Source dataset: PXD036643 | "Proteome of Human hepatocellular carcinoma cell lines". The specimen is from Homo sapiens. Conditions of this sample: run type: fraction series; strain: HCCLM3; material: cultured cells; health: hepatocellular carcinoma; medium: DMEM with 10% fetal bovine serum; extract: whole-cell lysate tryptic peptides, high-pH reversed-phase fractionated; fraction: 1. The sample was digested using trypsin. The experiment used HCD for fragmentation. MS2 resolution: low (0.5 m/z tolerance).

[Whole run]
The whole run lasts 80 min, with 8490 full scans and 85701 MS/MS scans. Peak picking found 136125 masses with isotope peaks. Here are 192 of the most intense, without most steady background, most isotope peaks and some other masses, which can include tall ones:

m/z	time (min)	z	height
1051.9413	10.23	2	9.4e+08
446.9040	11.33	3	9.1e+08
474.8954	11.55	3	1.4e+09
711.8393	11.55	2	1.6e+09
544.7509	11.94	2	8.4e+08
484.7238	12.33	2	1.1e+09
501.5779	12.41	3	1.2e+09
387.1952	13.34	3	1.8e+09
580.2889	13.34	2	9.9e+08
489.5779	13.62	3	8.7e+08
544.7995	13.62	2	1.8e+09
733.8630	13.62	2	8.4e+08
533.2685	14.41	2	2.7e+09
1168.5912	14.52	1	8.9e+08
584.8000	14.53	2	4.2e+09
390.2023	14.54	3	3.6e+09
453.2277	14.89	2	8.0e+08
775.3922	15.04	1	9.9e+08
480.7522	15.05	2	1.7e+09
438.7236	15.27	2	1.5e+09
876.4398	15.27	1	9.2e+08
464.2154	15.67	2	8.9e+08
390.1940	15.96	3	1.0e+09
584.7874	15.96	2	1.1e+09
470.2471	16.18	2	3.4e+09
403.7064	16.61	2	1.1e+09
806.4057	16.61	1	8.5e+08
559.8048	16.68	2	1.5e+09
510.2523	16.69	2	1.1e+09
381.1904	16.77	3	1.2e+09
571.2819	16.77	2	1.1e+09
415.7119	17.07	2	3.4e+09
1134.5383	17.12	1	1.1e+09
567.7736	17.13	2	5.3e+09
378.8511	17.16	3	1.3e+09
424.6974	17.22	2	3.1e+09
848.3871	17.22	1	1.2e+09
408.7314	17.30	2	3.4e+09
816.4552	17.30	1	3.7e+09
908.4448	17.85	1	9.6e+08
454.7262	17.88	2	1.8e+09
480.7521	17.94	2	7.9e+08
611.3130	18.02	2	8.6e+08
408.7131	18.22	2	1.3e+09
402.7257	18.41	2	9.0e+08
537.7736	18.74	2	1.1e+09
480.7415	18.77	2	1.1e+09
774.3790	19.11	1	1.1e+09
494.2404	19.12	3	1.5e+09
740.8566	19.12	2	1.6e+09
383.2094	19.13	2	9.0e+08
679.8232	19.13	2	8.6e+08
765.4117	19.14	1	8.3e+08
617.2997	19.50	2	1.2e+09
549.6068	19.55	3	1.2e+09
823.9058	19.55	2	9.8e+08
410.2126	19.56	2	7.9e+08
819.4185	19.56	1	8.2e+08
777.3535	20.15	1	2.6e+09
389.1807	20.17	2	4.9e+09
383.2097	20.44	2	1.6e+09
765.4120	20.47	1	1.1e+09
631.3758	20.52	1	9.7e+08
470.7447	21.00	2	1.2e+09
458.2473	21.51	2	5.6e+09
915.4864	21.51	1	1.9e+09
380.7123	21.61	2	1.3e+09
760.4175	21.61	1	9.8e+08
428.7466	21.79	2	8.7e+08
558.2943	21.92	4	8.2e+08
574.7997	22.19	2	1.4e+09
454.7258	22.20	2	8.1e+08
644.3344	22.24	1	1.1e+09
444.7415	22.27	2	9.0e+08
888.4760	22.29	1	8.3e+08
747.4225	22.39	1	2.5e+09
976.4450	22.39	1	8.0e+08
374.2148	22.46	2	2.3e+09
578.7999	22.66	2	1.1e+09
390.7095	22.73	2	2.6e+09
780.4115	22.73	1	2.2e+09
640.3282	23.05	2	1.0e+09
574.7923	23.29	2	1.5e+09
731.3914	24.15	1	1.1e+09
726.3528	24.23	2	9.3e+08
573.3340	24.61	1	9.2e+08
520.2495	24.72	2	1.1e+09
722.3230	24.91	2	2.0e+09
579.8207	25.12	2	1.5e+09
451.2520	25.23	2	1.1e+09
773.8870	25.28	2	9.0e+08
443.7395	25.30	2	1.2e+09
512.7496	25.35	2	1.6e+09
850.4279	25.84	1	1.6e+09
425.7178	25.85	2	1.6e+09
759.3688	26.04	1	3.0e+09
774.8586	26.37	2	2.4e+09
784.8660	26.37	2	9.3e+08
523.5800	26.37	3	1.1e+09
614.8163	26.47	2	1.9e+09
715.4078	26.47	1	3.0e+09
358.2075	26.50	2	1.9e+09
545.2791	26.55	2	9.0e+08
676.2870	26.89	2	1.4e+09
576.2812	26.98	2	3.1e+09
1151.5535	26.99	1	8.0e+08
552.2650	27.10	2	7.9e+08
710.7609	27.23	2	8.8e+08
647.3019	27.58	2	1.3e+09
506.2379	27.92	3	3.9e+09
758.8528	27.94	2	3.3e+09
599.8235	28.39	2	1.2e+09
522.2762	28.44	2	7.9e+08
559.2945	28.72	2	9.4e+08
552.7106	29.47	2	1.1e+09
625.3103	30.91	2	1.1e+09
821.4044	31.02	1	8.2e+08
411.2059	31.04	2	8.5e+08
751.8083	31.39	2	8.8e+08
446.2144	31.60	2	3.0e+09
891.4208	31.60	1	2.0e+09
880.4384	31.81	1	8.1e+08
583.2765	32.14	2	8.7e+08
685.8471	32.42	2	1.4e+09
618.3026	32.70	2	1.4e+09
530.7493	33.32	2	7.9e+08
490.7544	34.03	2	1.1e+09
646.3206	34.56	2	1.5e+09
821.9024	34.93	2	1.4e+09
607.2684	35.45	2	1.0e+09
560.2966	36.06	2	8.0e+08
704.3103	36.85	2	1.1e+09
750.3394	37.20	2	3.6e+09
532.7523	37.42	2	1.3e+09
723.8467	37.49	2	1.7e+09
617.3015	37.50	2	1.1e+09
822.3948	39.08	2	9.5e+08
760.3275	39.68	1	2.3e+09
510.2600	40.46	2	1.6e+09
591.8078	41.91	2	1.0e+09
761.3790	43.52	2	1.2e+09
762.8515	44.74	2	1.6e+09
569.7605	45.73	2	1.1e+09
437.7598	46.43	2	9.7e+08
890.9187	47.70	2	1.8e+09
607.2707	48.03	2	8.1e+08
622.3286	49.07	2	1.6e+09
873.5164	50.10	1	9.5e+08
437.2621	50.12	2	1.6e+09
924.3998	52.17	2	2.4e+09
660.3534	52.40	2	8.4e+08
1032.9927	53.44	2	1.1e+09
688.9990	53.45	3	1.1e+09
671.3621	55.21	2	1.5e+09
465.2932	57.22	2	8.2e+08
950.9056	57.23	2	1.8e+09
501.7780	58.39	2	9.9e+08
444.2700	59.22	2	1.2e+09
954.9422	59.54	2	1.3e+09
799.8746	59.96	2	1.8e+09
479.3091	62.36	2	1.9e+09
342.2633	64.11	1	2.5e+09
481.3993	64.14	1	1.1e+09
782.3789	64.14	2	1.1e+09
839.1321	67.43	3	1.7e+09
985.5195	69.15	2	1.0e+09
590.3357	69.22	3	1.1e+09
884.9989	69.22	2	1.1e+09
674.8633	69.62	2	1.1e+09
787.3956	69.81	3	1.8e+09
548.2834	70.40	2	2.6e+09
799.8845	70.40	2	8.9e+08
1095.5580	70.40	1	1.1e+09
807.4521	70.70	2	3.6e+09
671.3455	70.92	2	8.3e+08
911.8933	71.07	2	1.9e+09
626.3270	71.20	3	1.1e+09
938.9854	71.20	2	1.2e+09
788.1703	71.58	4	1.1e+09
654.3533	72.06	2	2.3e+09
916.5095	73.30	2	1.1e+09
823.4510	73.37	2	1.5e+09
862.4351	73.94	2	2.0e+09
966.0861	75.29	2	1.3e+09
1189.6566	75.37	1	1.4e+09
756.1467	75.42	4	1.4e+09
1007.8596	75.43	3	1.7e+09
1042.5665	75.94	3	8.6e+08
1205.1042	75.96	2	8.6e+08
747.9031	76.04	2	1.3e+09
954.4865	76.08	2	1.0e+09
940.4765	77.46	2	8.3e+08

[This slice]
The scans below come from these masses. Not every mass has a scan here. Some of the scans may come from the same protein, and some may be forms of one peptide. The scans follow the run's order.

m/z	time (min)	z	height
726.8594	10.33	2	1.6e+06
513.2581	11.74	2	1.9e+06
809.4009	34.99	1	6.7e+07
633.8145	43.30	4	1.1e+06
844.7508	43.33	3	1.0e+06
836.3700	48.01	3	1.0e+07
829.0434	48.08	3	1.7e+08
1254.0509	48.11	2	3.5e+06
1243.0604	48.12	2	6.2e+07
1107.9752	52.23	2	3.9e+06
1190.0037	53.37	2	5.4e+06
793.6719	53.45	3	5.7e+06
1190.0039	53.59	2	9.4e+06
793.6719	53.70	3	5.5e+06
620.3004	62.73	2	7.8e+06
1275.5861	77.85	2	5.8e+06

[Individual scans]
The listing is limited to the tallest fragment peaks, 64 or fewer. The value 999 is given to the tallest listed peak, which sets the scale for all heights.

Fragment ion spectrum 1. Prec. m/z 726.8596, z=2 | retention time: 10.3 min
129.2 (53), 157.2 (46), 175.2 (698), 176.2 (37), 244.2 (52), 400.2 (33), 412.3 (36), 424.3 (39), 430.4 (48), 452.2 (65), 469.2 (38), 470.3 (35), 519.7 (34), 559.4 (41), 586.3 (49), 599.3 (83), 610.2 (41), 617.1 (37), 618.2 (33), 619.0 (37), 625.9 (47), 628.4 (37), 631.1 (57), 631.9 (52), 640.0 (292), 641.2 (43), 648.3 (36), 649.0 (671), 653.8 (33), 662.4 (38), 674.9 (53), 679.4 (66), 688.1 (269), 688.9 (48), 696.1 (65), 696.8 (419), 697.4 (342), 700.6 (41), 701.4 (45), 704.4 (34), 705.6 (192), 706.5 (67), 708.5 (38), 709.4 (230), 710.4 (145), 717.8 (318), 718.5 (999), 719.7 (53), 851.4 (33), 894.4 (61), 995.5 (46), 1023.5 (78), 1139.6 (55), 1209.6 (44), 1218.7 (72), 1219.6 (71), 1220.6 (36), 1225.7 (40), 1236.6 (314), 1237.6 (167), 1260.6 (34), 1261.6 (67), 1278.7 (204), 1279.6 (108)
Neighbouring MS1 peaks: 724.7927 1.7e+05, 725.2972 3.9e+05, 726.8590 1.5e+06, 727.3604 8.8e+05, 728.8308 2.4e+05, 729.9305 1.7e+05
Peptide call: QATENAKEEVRR, carrying a sodium ion in place of a proton (+21.982 Da) at an undetermined site (confidence 0.55); else SSEPVQHEEVRR (confidence 0.35)
Peak annotations, assuming the first:
157.2  y1-18
175.2  y1
412.3  y3-18
424.3  a4
430.4  y3
452.2  b4
559.4  y4
640.0  b11^2
717.8  precursor-18^2
894.4  b8
995.5  a9
1023.5  b9
1236.6  y10-17
1237.6  y10-17 13C
1260.6  b11-18
1261.6  b11-17
1278.7  b11
1279.6  b11 13C

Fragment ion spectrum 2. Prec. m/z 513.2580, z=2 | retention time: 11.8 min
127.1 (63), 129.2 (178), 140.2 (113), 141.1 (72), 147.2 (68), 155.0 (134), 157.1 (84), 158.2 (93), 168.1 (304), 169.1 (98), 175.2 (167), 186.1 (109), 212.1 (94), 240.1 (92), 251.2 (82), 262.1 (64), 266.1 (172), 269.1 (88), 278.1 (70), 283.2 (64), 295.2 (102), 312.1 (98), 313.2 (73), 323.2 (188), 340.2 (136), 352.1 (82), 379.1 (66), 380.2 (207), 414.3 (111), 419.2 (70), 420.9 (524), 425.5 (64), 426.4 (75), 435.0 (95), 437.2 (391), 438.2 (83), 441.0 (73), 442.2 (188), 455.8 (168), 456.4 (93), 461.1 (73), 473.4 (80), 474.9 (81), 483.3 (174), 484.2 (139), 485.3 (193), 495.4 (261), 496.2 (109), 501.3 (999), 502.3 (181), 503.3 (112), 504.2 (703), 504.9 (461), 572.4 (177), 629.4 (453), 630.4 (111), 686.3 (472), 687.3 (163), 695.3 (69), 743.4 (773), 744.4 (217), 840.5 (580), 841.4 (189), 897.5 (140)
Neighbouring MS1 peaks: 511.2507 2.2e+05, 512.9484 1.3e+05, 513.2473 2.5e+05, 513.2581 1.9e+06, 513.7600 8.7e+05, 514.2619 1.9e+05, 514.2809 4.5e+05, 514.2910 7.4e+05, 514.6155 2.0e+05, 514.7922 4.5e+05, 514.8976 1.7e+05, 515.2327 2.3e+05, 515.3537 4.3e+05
Peptide call: QGPGGGAPAASR (confidence 0.99)
Peak annotations:
157.1  y1-18
158.2  a2 or y1-17
168.1  b2-18
175.2  y1
186.1  b2
262.1  y2
266.1  b3-17
283.2  b3
312.1  a4
323.2  b4-17
340.2  b4
379.1  b5-18
380.2  b5-17
420.9  y10^2
437.2  b6-17
438.2  b6-17 13C
483.3  y5-18
501.3  y5
502.3  y5 13C
504.2  precursor-18^2
572.4  y6
629.4  y7
630.4  y7 13C
686.3  y8
687.3  y8 13C
743.4  y9
744.4  y9 13C
840.5  y10
841.4  y10 13C
897.5  y11

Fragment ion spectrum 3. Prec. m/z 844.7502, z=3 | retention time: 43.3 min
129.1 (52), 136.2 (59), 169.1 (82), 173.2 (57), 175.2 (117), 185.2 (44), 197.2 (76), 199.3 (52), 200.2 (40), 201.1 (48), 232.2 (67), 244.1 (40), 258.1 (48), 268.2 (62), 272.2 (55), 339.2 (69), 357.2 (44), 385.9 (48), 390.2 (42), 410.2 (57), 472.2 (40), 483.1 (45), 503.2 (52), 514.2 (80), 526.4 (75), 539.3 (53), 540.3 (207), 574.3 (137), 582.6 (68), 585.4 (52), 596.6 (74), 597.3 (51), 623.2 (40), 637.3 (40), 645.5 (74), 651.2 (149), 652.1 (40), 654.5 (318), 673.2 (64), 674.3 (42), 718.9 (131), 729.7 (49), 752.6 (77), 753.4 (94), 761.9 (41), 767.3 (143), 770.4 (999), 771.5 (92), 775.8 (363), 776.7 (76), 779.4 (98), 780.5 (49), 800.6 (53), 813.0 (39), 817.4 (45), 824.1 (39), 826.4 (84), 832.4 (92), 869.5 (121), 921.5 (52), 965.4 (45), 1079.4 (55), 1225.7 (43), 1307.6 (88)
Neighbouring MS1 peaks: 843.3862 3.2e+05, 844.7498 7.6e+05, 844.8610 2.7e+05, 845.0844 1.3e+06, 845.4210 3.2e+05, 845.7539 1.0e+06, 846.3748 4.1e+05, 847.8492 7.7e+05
Peptide call: VREEHQGENLDENLVPVAAAEGR (confidence 0.99)
Peak annotations:
175.2  y1
232.2  y2
357.2  a3
390.2  b6^2
503.2  y5
514.2  b4
574.3  y6
651.2  b5
652.1  b5 13C
654.5  b11^2
753.4  y8-17
767.3  b13-18^2 or b13-17^2
770.4  y8
771.5  y8 13C
775.8  b13^2
779.4  b6
780.5  b6 13C
832.4  b14^2
869.5  y9
965.4  b8
1079.4  b9
1225.7  y12
1307.6  b11

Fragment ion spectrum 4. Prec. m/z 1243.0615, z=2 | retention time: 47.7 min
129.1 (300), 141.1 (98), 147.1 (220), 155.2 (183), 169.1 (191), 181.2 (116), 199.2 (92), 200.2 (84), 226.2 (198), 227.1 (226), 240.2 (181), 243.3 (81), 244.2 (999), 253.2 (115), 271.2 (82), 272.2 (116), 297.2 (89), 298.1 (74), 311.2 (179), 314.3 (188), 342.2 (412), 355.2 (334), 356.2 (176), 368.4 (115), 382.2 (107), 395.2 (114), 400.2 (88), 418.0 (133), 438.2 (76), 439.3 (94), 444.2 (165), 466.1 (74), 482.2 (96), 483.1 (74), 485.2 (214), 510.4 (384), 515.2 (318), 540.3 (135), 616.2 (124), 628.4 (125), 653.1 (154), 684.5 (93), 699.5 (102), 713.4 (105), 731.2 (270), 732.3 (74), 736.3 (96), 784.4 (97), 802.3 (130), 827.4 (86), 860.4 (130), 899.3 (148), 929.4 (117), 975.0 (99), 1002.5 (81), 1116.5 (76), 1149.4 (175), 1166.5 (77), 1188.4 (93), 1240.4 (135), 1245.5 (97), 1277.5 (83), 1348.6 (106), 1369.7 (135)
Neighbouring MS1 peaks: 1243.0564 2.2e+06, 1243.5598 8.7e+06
Peptide call: KAAAPAPEEEMDEC[Carbamidomethyl]EQALAAEPK (confidence 0.99)
Peak annotations:
129.1  y1-18
147.1  y1
226.2  y2-18
227.1  y2-17
243.3  a3
244.2  y2
253.2  b3-18
271.2  b3
314.3  a4
342.2  b4
355.2  y3-18
439.3  b5
444.2  y4
482.2  a6
510.4  b6
515.2  y5
628.4  y6
699.5  y7
736.3  b8
827.4  y8
1116.5  y10
1240.4  b12
1245.5  y11
1369.7  b13

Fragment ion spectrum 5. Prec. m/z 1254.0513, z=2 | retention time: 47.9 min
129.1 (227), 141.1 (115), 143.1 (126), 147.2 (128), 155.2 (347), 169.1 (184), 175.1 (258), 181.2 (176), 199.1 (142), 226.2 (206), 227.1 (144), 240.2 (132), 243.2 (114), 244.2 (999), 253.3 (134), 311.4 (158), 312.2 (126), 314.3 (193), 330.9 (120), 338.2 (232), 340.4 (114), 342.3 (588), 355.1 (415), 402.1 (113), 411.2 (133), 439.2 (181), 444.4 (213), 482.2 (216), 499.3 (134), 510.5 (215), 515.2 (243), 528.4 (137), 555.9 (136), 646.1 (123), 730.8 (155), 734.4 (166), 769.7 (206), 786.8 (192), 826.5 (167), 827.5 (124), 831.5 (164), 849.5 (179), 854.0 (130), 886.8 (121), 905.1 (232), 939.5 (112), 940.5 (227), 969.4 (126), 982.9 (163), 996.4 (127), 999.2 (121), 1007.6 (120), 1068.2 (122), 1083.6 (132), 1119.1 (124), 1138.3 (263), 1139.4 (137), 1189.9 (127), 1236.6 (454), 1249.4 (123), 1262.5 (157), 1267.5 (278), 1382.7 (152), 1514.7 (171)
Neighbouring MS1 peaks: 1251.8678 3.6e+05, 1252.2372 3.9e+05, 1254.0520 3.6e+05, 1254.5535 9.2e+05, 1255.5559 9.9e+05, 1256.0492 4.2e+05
Relative to scan 4, this peptide measures about 21.98 Da heavier. Recurring here: scan 4's b4, b5, b6, y1, y2, y4 and y5. Moved by the same mass: that scan's y10 to 1138.3, y11 to 1267.5.
Peptide call: KAAAPAPEEEMDEC[Carbamidomethyl]EQALAAEPK and a sodium ion in place of a proton (+21.982 Da), position not fixed by the fragments (confidence 0.90)
Peak annotations:
129.1  y1-18
147.2  y1
226.2  y2-18
243.2  a3
244.2  y2
253.3  b3-18
314.3  a4
342.3  b4
355.1  y3-18
411.2  a5
439.2  b5
444.4  y4
482.2  a6
510.5  b6
515.2  y5
905.1  b16^2
940.5  b17^2
1068.2  b20^2
1083.6  y19^2
1119.1  y20^2
1138.3  y10
1139.4  y10 13C
1267.5  y11
1382.7  y12

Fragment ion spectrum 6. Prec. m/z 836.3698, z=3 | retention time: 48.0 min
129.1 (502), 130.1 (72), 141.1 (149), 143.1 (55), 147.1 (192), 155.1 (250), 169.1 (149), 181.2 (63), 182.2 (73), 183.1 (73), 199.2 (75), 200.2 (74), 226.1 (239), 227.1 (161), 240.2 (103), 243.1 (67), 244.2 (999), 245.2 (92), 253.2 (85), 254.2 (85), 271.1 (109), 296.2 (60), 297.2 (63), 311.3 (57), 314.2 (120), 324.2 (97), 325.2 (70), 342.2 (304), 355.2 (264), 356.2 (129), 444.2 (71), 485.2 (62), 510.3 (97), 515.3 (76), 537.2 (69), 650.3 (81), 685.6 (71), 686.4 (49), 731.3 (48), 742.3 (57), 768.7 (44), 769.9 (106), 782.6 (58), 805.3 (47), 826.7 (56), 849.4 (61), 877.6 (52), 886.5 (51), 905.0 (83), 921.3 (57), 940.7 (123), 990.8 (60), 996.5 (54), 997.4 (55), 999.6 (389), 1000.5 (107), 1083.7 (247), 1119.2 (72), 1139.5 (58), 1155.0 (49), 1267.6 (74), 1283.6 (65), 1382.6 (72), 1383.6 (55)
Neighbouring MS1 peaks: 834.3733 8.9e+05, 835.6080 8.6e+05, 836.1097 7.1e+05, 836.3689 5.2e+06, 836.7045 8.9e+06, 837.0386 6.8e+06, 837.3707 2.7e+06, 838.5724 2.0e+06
Same neutral mass as scan 5, in a different charge state and at about the same time. The peaks in common include scan 5's y1, y2, y4, y5, y11, y12, y19^2 and y20^2.
Peptide call: KAAAPAPEEEMDEC[Carbamidomethyl]EQALAAEPK and a sodium ion in place of a proton (+21.982 Da), position not fixed by the fragments (confidence 0.90)
Peak annotations:
129.1  y1-18
147.1  y1
182.2  b2-18
183.1  b2-17
226.1  y2-18
243.1  a3
244.2  y2
253.2  b3-18
271.1  b3
314.2  a4
324.2  b4-18
342.2  b4
355.2  y3-18
444.2  y4
510.3  b6
515.3  y5
685.6  b13^2
886.5  y15^2
905.0  b16^2
940.7  b17^2
999.6  y17^2
1083.7  y19^2
1119.2  y20^2
1267.6  y11
1382.6  y12
1383.6  y12 13C

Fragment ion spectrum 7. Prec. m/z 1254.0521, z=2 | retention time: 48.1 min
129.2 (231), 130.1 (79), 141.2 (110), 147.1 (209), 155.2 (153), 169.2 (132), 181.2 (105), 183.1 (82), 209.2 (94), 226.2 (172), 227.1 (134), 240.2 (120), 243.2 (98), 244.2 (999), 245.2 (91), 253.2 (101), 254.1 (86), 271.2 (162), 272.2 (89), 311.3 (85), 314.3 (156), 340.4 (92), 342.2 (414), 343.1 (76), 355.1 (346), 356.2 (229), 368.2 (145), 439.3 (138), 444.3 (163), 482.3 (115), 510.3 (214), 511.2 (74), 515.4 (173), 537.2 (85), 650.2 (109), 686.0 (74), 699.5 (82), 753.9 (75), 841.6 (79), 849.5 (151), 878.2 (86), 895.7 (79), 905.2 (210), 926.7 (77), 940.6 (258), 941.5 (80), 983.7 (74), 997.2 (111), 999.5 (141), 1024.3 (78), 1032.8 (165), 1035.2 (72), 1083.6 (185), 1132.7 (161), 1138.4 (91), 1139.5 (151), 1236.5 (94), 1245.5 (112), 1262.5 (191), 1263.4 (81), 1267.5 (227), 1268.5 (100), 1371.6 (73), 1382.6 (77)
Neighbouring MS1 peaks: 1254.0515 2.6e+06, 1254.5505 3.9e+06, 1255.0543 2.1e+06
Peptide call: unassigned

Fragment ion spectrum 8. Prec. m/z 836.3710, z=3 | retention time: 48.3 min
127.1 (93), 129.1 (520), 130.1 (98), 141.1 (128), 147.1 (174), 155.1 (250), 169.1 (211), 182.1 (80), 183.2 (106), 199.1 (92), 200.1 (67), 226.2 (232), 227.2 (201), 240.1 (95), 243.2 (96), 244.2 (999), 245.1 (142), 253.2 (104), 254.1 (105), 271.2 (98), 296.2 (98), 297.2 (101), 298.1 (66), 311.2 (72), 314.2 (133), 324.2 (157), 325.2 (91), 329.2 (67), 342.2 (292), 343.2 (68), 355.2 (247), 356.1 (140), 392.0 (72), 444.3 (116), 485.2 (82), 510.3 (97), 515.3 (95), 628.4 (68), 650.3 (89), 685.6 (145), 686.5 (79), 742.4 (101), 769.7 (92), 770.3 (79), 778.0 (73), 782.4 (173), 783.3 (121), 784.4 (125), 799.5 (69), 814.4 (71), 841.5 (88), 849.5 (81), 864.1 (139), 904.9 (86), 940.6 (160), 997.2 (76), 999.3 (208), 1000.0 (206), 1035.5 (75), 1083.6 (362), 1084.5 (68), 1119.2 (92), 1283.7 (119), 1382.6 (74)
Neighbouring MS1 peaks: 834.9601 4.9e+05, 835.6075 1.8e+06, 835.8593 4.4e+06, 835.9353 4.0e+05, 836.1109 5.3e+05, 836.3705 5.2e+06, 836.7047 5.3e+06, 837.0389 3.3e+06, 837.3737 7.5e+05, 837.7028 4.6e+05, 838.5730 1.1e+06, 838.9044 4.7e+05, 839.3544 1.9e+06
The same neutral mass as scan 5, in a different charge state and at about the same time. The peaks in common include that scan's b17^2, y1, y2, y4, y5, y12, y19^2 and y20^2.
Peptide call: KAAAPAPEEEMDEC[Carbamidomethyl]EQALAAEPK + a sodium ion in place of a proton (+21.982 Da) (site open) (confidence 0.90)
Peak annotations:
129.1  y1-18
147.1  y1
182.1  b2-18
183.2  b2-17
226.2  y2-18
243.2  a3
244.2  y2
253.2  b3-18
254.1  b3-17
271.2  b3
314.2  a4
324.2  b4-18
342.2  b4
355.2  y3-18
444.3  y4
510.3  b6
515.3  y5
628.4  y6
685.6  b13^2
904.9  b16^2
940.6  b17^2
997.2  b18^2
999.3  y17^2
1083.6  y19^2
1119.2  y20^2
1382.6  y12

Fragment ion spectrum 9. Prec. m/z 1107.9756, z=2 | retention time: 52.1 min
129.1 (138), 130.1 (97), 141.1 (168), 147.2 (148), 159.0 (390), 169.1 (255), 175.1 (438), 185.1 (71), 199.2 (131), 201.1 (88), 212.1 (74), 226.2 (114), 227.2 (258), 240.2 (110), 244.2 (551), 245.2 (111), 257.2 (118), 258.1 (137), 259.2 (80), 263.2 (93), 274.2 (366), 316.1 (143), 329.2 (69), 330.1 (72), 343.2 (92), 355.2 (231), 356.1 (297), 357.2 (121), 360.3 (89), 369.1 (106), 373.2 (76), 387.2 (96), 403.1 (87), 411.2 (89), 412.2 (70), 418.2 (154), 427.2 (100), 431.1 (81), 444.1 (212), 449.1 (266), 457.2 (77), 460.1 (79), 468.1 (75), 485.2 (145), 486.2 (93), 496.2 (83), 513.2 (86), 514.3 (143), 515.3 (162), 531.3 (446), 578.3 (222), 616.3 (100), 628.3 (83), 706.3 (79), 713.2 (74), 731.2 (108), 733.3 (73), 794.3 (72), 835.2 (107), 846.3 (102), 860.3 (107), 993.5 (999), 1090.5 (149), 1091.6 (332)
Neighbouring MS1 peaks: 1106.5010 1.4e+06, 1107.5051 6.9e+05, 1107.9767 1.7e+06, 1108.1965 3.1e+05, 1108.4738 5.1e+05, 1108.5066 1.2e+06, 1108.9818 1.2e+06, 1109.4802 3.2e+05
Compared with scan 4, this peptide measures about 270.17 Da lighter. Shared peaks include that scan's y1, y2, y4, y5 and y6. Moved by the same mass: that scan's b5 to 169.1 (b2 here), b6 to 240.2 (b3 here).
Peptide call: APAPEEEMDEC[Carbamidomethyl]EQALAAEPK (confidence 0.90)
Peak annotations:
129.1  y1-18
141.1  a2
147.2  y1
169.1  b2
212.1  a3
226.2  y2-18
240.2  b3
244.2  y2
355.2  y3-18
356.1  y3-17
373.2  y3
444.1  y4
515.3  y5
628.3  y6
706.3  b7-18

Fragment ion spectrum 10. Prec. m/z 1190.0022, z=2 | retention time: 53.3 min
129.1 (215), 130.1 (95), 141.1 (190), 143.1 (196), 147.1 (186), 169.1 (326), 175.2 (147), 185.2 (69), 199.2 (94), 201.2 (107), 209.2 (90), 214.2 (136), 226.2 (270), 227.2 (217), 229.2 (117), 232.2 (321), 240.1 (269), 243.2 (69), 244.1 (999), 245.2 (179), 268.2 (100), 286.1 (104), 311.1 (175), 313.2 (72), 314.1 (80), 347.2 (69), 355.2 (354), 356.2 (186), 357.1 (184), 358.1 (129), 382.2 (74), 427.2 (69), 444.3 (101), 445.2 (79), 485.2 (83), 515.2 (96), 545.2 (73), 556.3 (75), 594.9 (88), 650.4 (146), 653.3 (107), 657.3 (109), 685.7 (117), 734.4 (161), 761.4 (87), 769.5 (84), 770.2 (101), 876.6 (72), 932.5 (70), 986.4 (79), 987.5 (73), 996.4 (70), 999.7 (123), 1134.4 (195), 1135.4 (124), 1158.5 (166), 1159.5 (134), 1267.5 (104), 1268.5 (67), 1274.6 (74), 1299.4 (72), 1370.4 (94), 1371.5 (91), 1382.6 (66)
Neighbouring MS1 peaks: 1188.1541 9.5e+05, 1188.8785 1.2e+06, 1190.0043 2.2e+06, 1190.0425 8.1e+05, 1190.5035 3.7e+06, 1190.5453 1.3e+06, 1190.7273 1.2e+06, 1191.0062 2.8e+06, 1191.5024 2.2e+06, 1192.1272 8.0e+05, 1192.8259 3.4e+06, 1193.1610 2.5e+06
Peptide call: not identified

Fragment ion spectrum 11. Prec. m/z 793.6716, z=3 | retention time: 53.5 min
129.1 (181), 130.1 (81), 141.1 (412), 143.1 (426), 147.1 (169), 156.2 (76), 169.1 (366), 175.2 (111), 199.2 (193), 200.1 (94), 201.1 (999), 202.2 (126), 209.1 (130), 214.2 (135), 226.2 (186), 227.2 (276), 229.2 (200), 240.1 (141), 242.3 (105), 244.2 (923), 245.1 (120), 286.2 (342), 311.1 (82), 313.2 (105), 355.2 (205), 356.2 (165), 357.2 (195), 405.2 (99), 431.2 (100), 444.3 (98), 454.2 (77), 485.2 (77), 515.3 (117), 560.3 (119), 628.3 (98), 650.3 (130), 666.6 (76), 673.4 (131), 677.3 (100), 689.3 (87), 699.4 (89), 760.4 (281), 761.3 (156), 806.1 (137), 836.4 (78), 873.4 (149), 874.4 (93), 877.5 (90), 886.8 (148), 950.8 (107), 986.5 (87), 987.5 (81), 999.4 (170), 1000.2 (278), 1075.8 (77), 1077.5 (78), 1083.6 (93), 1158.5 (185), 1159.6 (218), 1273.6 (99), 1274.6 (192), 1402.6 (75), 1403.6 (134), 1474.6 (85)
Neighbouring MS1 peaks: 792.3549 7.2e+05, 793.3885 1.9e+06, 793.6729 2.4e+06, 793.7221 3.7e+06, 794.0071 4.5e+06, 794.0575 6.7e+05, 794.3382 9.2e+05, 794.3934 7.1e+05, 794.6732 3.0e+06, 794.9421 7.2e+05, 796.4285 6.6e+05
Against scan 6, the neutral mass is about 128.09 Da lighter. Shared peaks include that scan's y1, y2, y4, y5, y15^2, y17^2 and y19^2. Shifted by that mass: that scan's b3 to 143.1 (b2 here), b4 to 214.2 (b3 here).
Peptide call: AAAPAPEEEMDEC[Carbamidomethyl]EQALAAEPK, carrying a sodium ion in place of a proton (+21.982 Da) at an undetermined site (confidence 0.90)
Peak annotations:
129.1  y1-18
143.1  b2
147.1  y1
156.2  b4^2
214.2  b3
226.2  y2-18
227.2  y2-17
244.2  y2
311.1  b4
355.2  y3-18
444.3  y4
515.3  y5
628.3  y6
699.4  y7
877.5  y15-18^2
886.8  y15^2
950.8  y16^2
999.4  y17^2
1083.6  y19^2

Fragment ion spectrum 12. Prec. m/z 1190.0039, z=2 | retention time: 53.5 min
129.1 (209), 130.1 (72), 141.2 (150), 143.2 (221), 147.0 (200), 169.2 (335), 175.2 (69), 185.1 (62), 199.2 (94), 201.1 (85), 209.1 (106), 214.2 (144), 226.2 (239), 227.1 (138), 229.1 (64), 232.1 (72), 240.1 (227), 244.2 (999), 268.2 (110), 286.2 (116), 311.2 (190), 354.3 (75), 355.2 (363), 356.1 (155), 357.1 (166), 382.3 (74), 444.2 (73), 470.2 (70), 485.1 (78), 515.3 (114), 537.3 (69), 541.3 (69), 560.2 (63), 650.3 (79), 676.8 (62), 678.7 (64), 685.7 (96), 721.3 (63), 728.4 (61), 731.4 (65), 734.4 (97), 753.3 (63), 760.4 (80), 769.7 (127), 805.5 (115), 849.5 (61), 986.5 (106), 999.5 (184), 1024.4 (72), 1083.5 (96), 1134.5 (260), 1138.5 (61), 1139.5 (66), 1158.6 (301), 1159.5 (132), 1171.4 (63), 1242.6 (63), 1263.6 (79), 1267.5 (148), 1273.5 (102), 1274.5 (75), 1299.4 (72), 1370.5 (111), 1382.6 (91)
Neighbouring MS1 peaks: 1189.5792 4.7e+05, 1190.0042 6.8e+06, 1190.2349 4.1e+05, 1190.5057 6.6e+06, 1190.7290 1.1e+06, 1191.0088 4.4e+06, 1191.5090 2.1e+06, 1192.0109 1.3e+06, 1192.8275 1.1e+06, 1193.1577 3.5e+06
The same neutral mass as scan 11, at another charge and at about the same time. A modification may sit on another residue here, which would move the fragments between the two sites. The peaks in common include scan 11's b2, b3, b4, y1, y2, y17^2 and y19^2.
Peptide call: AAAPAPEEEMDEC[Carbamidomethyl]EQALAAEPK with a sodium ion in place of a proton (+21.982 Da) (unlocalised) (confidence 0.90)
Peak annotations:
129.1  y1-18
143.2  b2
147.0  y1
214.2  b3
226.2  y2-18
244.2  y2
311.2  b4
354.3  a5
382.3  b5
537.3  y5
650.3  y6
721.3  y7
849.5  y8
999.5  y17^2
1083.5  y19^2
1138.5  y10
1267.5  y11
1382.6  y12

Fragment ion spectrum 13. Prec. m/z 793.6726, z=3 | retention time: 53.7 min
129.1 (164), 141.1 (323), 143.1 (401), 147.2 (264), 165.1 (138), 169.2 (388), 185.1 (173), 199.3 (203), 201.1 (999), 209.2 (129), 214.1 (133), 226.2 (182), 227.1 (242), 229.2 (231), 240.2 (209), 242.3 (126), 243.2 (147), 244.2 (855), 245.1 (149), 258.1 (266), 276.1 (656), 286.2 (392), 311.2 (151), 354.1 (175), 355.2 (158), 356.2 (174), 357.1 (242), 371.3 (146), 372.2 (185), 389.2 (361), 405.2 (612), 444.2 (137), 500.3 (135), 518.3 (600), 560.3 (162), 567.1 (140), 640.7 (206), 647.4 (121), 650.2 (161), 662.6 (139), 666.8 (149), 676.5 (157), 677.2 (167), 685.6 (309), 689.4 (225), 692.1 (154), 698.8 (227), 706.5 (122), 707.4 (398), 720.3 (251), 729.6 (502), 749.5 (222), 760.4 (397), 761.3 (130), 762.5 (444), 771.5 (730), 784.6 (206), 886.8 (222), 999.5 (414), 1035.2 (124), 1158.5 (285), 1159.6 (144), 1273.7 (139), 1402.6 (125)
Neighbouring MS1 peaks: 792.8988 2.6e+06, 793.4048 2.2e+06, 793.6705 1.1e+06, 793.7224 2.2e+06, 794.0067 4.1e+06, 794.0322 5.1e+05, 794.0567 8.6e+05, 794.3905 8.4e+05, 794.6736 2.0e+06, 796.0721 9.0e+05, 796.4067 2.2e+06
Peptide call: AAAPAPEEEMDEC[Carbamidomethyl]EQALAAEPK with a sodium ion in place of a proton (+21.982 Da) (unlocalised) (confidence 0.40)
Peak annotations:
129.1  y1-18
143.1  b2
147.2  y1
214.1  b3
226.2  y2-18
227.1  y2-17
244.2  y2
258.1  y5^2
311.2  b4
356.2  y3-17
444.2  y4
692.1  y12^2
886.8  y15^2
999.5  y17^2
1035.2  y18^2

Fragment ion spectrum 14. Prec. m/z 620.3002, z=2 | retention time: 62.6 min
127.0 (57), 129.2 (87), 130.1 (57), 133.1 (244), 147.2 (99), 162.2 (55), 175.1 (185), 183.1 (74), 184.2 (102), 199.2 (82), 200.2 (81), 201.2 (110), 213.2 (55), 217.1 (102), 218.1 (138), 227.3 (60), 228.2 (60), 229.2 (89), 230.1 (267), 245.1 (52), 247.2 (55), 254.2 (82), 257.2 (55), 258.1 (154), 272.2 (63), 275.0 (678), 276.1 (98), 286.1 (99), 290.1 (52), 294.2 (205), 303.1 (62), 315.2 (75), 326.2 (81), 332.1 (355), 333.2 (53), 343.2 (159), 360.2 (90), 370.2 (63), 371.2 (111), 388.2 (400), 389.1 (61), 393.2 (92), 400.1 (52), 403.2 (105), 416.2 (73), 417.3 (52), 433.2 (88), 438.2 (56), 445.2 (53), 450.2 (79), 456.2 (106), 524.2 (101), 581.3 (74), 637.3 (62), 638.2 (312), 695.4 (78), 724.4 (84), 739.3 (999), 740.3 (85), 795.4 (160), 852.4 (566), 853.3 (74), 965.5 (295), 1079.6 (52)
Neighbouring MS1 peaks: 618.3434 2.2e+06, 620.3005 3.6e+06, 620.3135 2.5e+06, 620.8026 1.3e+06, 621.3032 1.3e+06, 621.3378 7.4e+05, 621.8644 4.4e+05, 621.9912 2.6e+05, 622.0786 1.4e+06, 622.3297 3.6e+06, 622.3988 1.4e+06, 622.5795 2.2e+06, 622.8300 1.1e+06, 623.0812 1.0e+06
Peptide call: C[Carbamidomethyl]NLITGMFQR (confidence 0.99)
Peak annotations:
133.1  a1
175.1  y1
247.2  a2
257.2  b2-18
258.1  b2-17
275.0  b2
286.1  y2-17
303.1  y2
360.2  a3
371.2  b3-17
388.2  b3
389.1  b3 13C
433.2  y3-17
450.2  y3
581.3  y4
638.2  y5
739.3  y6
740.3  y6 13C
852.4  y7
853.3  y7 13C
965.5  y8
1079.6  y9

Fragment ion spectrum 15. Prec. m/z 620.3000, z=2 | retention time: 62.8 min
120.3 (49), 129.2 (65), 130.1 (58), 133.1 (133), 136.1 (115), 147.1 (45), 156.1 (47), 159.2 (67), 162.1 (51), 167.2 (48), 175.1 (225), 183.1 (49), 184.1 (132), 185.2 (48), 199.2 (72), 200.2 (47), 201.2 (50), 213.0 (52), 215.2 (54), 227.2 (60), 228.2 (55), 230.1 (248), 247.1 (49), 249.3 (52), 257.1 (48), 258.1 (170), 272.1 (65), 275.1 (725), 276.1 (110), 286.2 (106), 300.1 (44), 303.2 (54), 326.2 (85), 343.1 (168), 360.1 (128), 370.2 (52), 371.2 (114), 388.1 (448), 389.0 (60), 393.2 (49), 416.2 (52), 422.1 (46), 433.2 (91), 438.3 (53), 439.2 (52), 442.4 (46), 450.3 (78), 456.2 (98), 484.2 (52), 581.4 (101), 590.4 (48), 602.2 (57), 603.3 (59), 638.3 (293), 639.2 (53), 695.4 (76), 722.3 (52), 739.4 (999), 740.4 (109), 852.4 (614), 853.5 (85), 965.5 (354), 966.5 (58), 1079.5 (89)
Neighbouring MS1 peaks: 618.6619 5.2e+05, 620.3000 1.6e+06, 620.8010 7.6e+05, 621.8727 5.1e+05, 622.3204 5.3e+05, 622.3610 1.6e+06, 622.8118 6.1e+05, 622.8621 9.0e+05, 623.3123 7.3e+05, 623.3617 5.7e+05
The same precursor as scan 14 and at about the same time. Recurring here: that scan's y2, y3, y4, y5, y6, y7, y8 and y9.
Peptide call: C[Carbamidomethyl]NLITGMFQR (confidence 0.99)
Peak annotations:
133.1  a1
175.1  y1
247.1  a2
257.1  b2-18
258.1  b2-17
275.1  b2
286.2  y2-17
303.2  y2
360.1  a3
371.2  b3-17
388.1  b3
389.0  b3 13C
433.2  y3-17
450.3  y3
484.2  b4-17
581.4  y4
602.2  b5
638.3  y5
639.2  y5 13C
722.3  y6-17
739.4  y6
740.4  y6 13C
852.4  y7
853.5  y7 13C
965.5  y8
966.5  y8 13C
1079.5  y9

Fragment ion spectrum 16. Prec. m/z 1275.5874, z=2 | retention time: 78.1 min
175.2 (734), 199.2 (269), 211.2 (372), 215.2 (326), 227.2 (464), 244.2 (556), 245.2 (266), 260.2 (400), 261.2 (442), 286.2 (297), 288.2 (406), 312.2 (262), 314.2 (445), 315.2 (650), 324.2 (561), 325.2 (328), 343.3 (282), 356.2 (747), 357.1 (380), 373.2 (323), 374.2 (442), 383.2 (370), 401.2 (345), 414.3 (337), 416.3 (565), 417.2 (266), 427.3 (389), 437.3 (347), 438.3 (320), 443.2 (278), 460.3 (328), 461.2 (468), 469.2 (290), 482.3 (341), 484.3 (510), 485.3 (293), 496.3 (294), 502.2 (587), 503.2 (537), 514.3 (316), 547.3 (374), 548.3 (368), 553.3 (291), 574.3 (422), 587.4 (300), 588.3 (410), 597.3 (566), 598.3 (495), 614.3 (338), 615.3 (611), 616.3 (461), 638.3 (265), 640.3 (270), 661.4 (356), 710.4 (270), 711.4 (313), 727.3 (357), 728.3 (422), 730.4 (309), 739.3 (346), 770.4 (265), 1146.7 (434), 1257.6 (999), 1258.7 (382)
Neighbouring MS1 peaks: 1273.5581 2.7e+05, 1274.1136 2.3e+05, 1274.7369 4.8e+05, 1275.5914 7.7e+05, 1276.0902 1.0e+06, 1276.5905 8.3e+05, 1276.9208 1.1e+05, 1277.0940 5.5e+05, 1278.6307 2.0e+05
Relative to scan 14, the neutral mass is about 1310.57 Da heavier. Shared peaks include that scan's y1, y5 and y6.
Peptide call: FPEELTQTFMSC[Carbamidomethyl]NLITGMFQR (confidence 0.80)
Peak annotations:
175.2  y1
227.2  b2-18
286.2  y2-17
356.2  b3-18
374.2  b3
638.3  y5
739.3  y6

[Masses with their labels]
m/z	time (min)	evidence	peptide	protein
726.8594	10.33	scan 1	QATENAKEEVRR plus a sodium ion in place of a proton (+21.982 Da), site not determined (uncertain)	EEF1G, if the peptide is right
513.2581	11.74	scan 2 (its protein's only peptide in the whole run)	QGPGGGAPAASR	PLEKHG2 (rests on one peptide)
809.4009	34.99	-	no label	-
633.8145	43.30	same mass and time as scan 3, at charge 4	VREEHQGENLDENLVPVAAAEGR	AMFR
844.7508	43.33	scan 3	VREEHQGENLDENLVPVAAAEGR	AMFR
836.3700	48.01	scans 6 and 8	KAAAPAPEEEMDEC[Carbamidomethyl]EQALAAEPK + a sodium ion in place of a proton (+21.982 Da) (site open)	EEF1G
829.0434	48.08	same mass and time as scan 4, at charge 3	KAAAPAPEEEMDEC[Carbamidomethyl]EQALAAEPK	EEF1G
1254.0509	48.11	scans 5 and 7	KAAAPAPEEEMDEC[Carbamidomethyl]EQALAAEPK, carrying a sodium ion in place of a proton (+21.982 Da) at an undetermined site	EEF1G
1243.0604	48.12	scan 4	KAAAPAPEEEMDEC[Carbamidomethyl]EQALAAEPK	EEF1G
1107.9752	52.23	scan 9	APAPEEEMDEC[Carbamidomethyl]EQALAAEPK	EEF1G
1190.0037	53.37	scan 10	no label	-
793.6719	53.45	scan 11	AAAPAPEEEMDEC[Carbamidomethyl]EQALAAEPK and a sodium ion in place of a proton (+21.982 Da), position not fixed by the fragments	EEF1G
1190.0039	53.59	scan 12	AAAPAPEEEMDEC[Carbamidomethyl]EQALAAEPK plus a sodium ion in place of a proton (+21.982 Da), site not determined	EEF1G
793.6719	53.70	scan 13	AAAPAPEEEMDEC[Carbamidomethyl]EQALAAEPK with a sodium ion in place of a proton (+21.982 Da); the site is not settled (only a guess)	EEF1G, if the peptide is right
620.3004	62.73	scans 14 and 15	C[Carbamidomethyl]NLITGMFQR	EEF1G
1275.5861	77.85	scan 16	FPEELTQTFMSC[Carbamidomethyl]NLITGMFQR (uncertain)	EEF1G, if the peptide is right

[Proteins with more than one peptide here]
- Scans 4, 5, 6, 8, 9, 11, 12, 14 and 15: 4 peptides of Elongation factor 1-gamma (EEF1G, P26641). These scans cover residues 253-275 and 339-348 of its 437 residues. Scans 1, 13 and 16 may belong here too.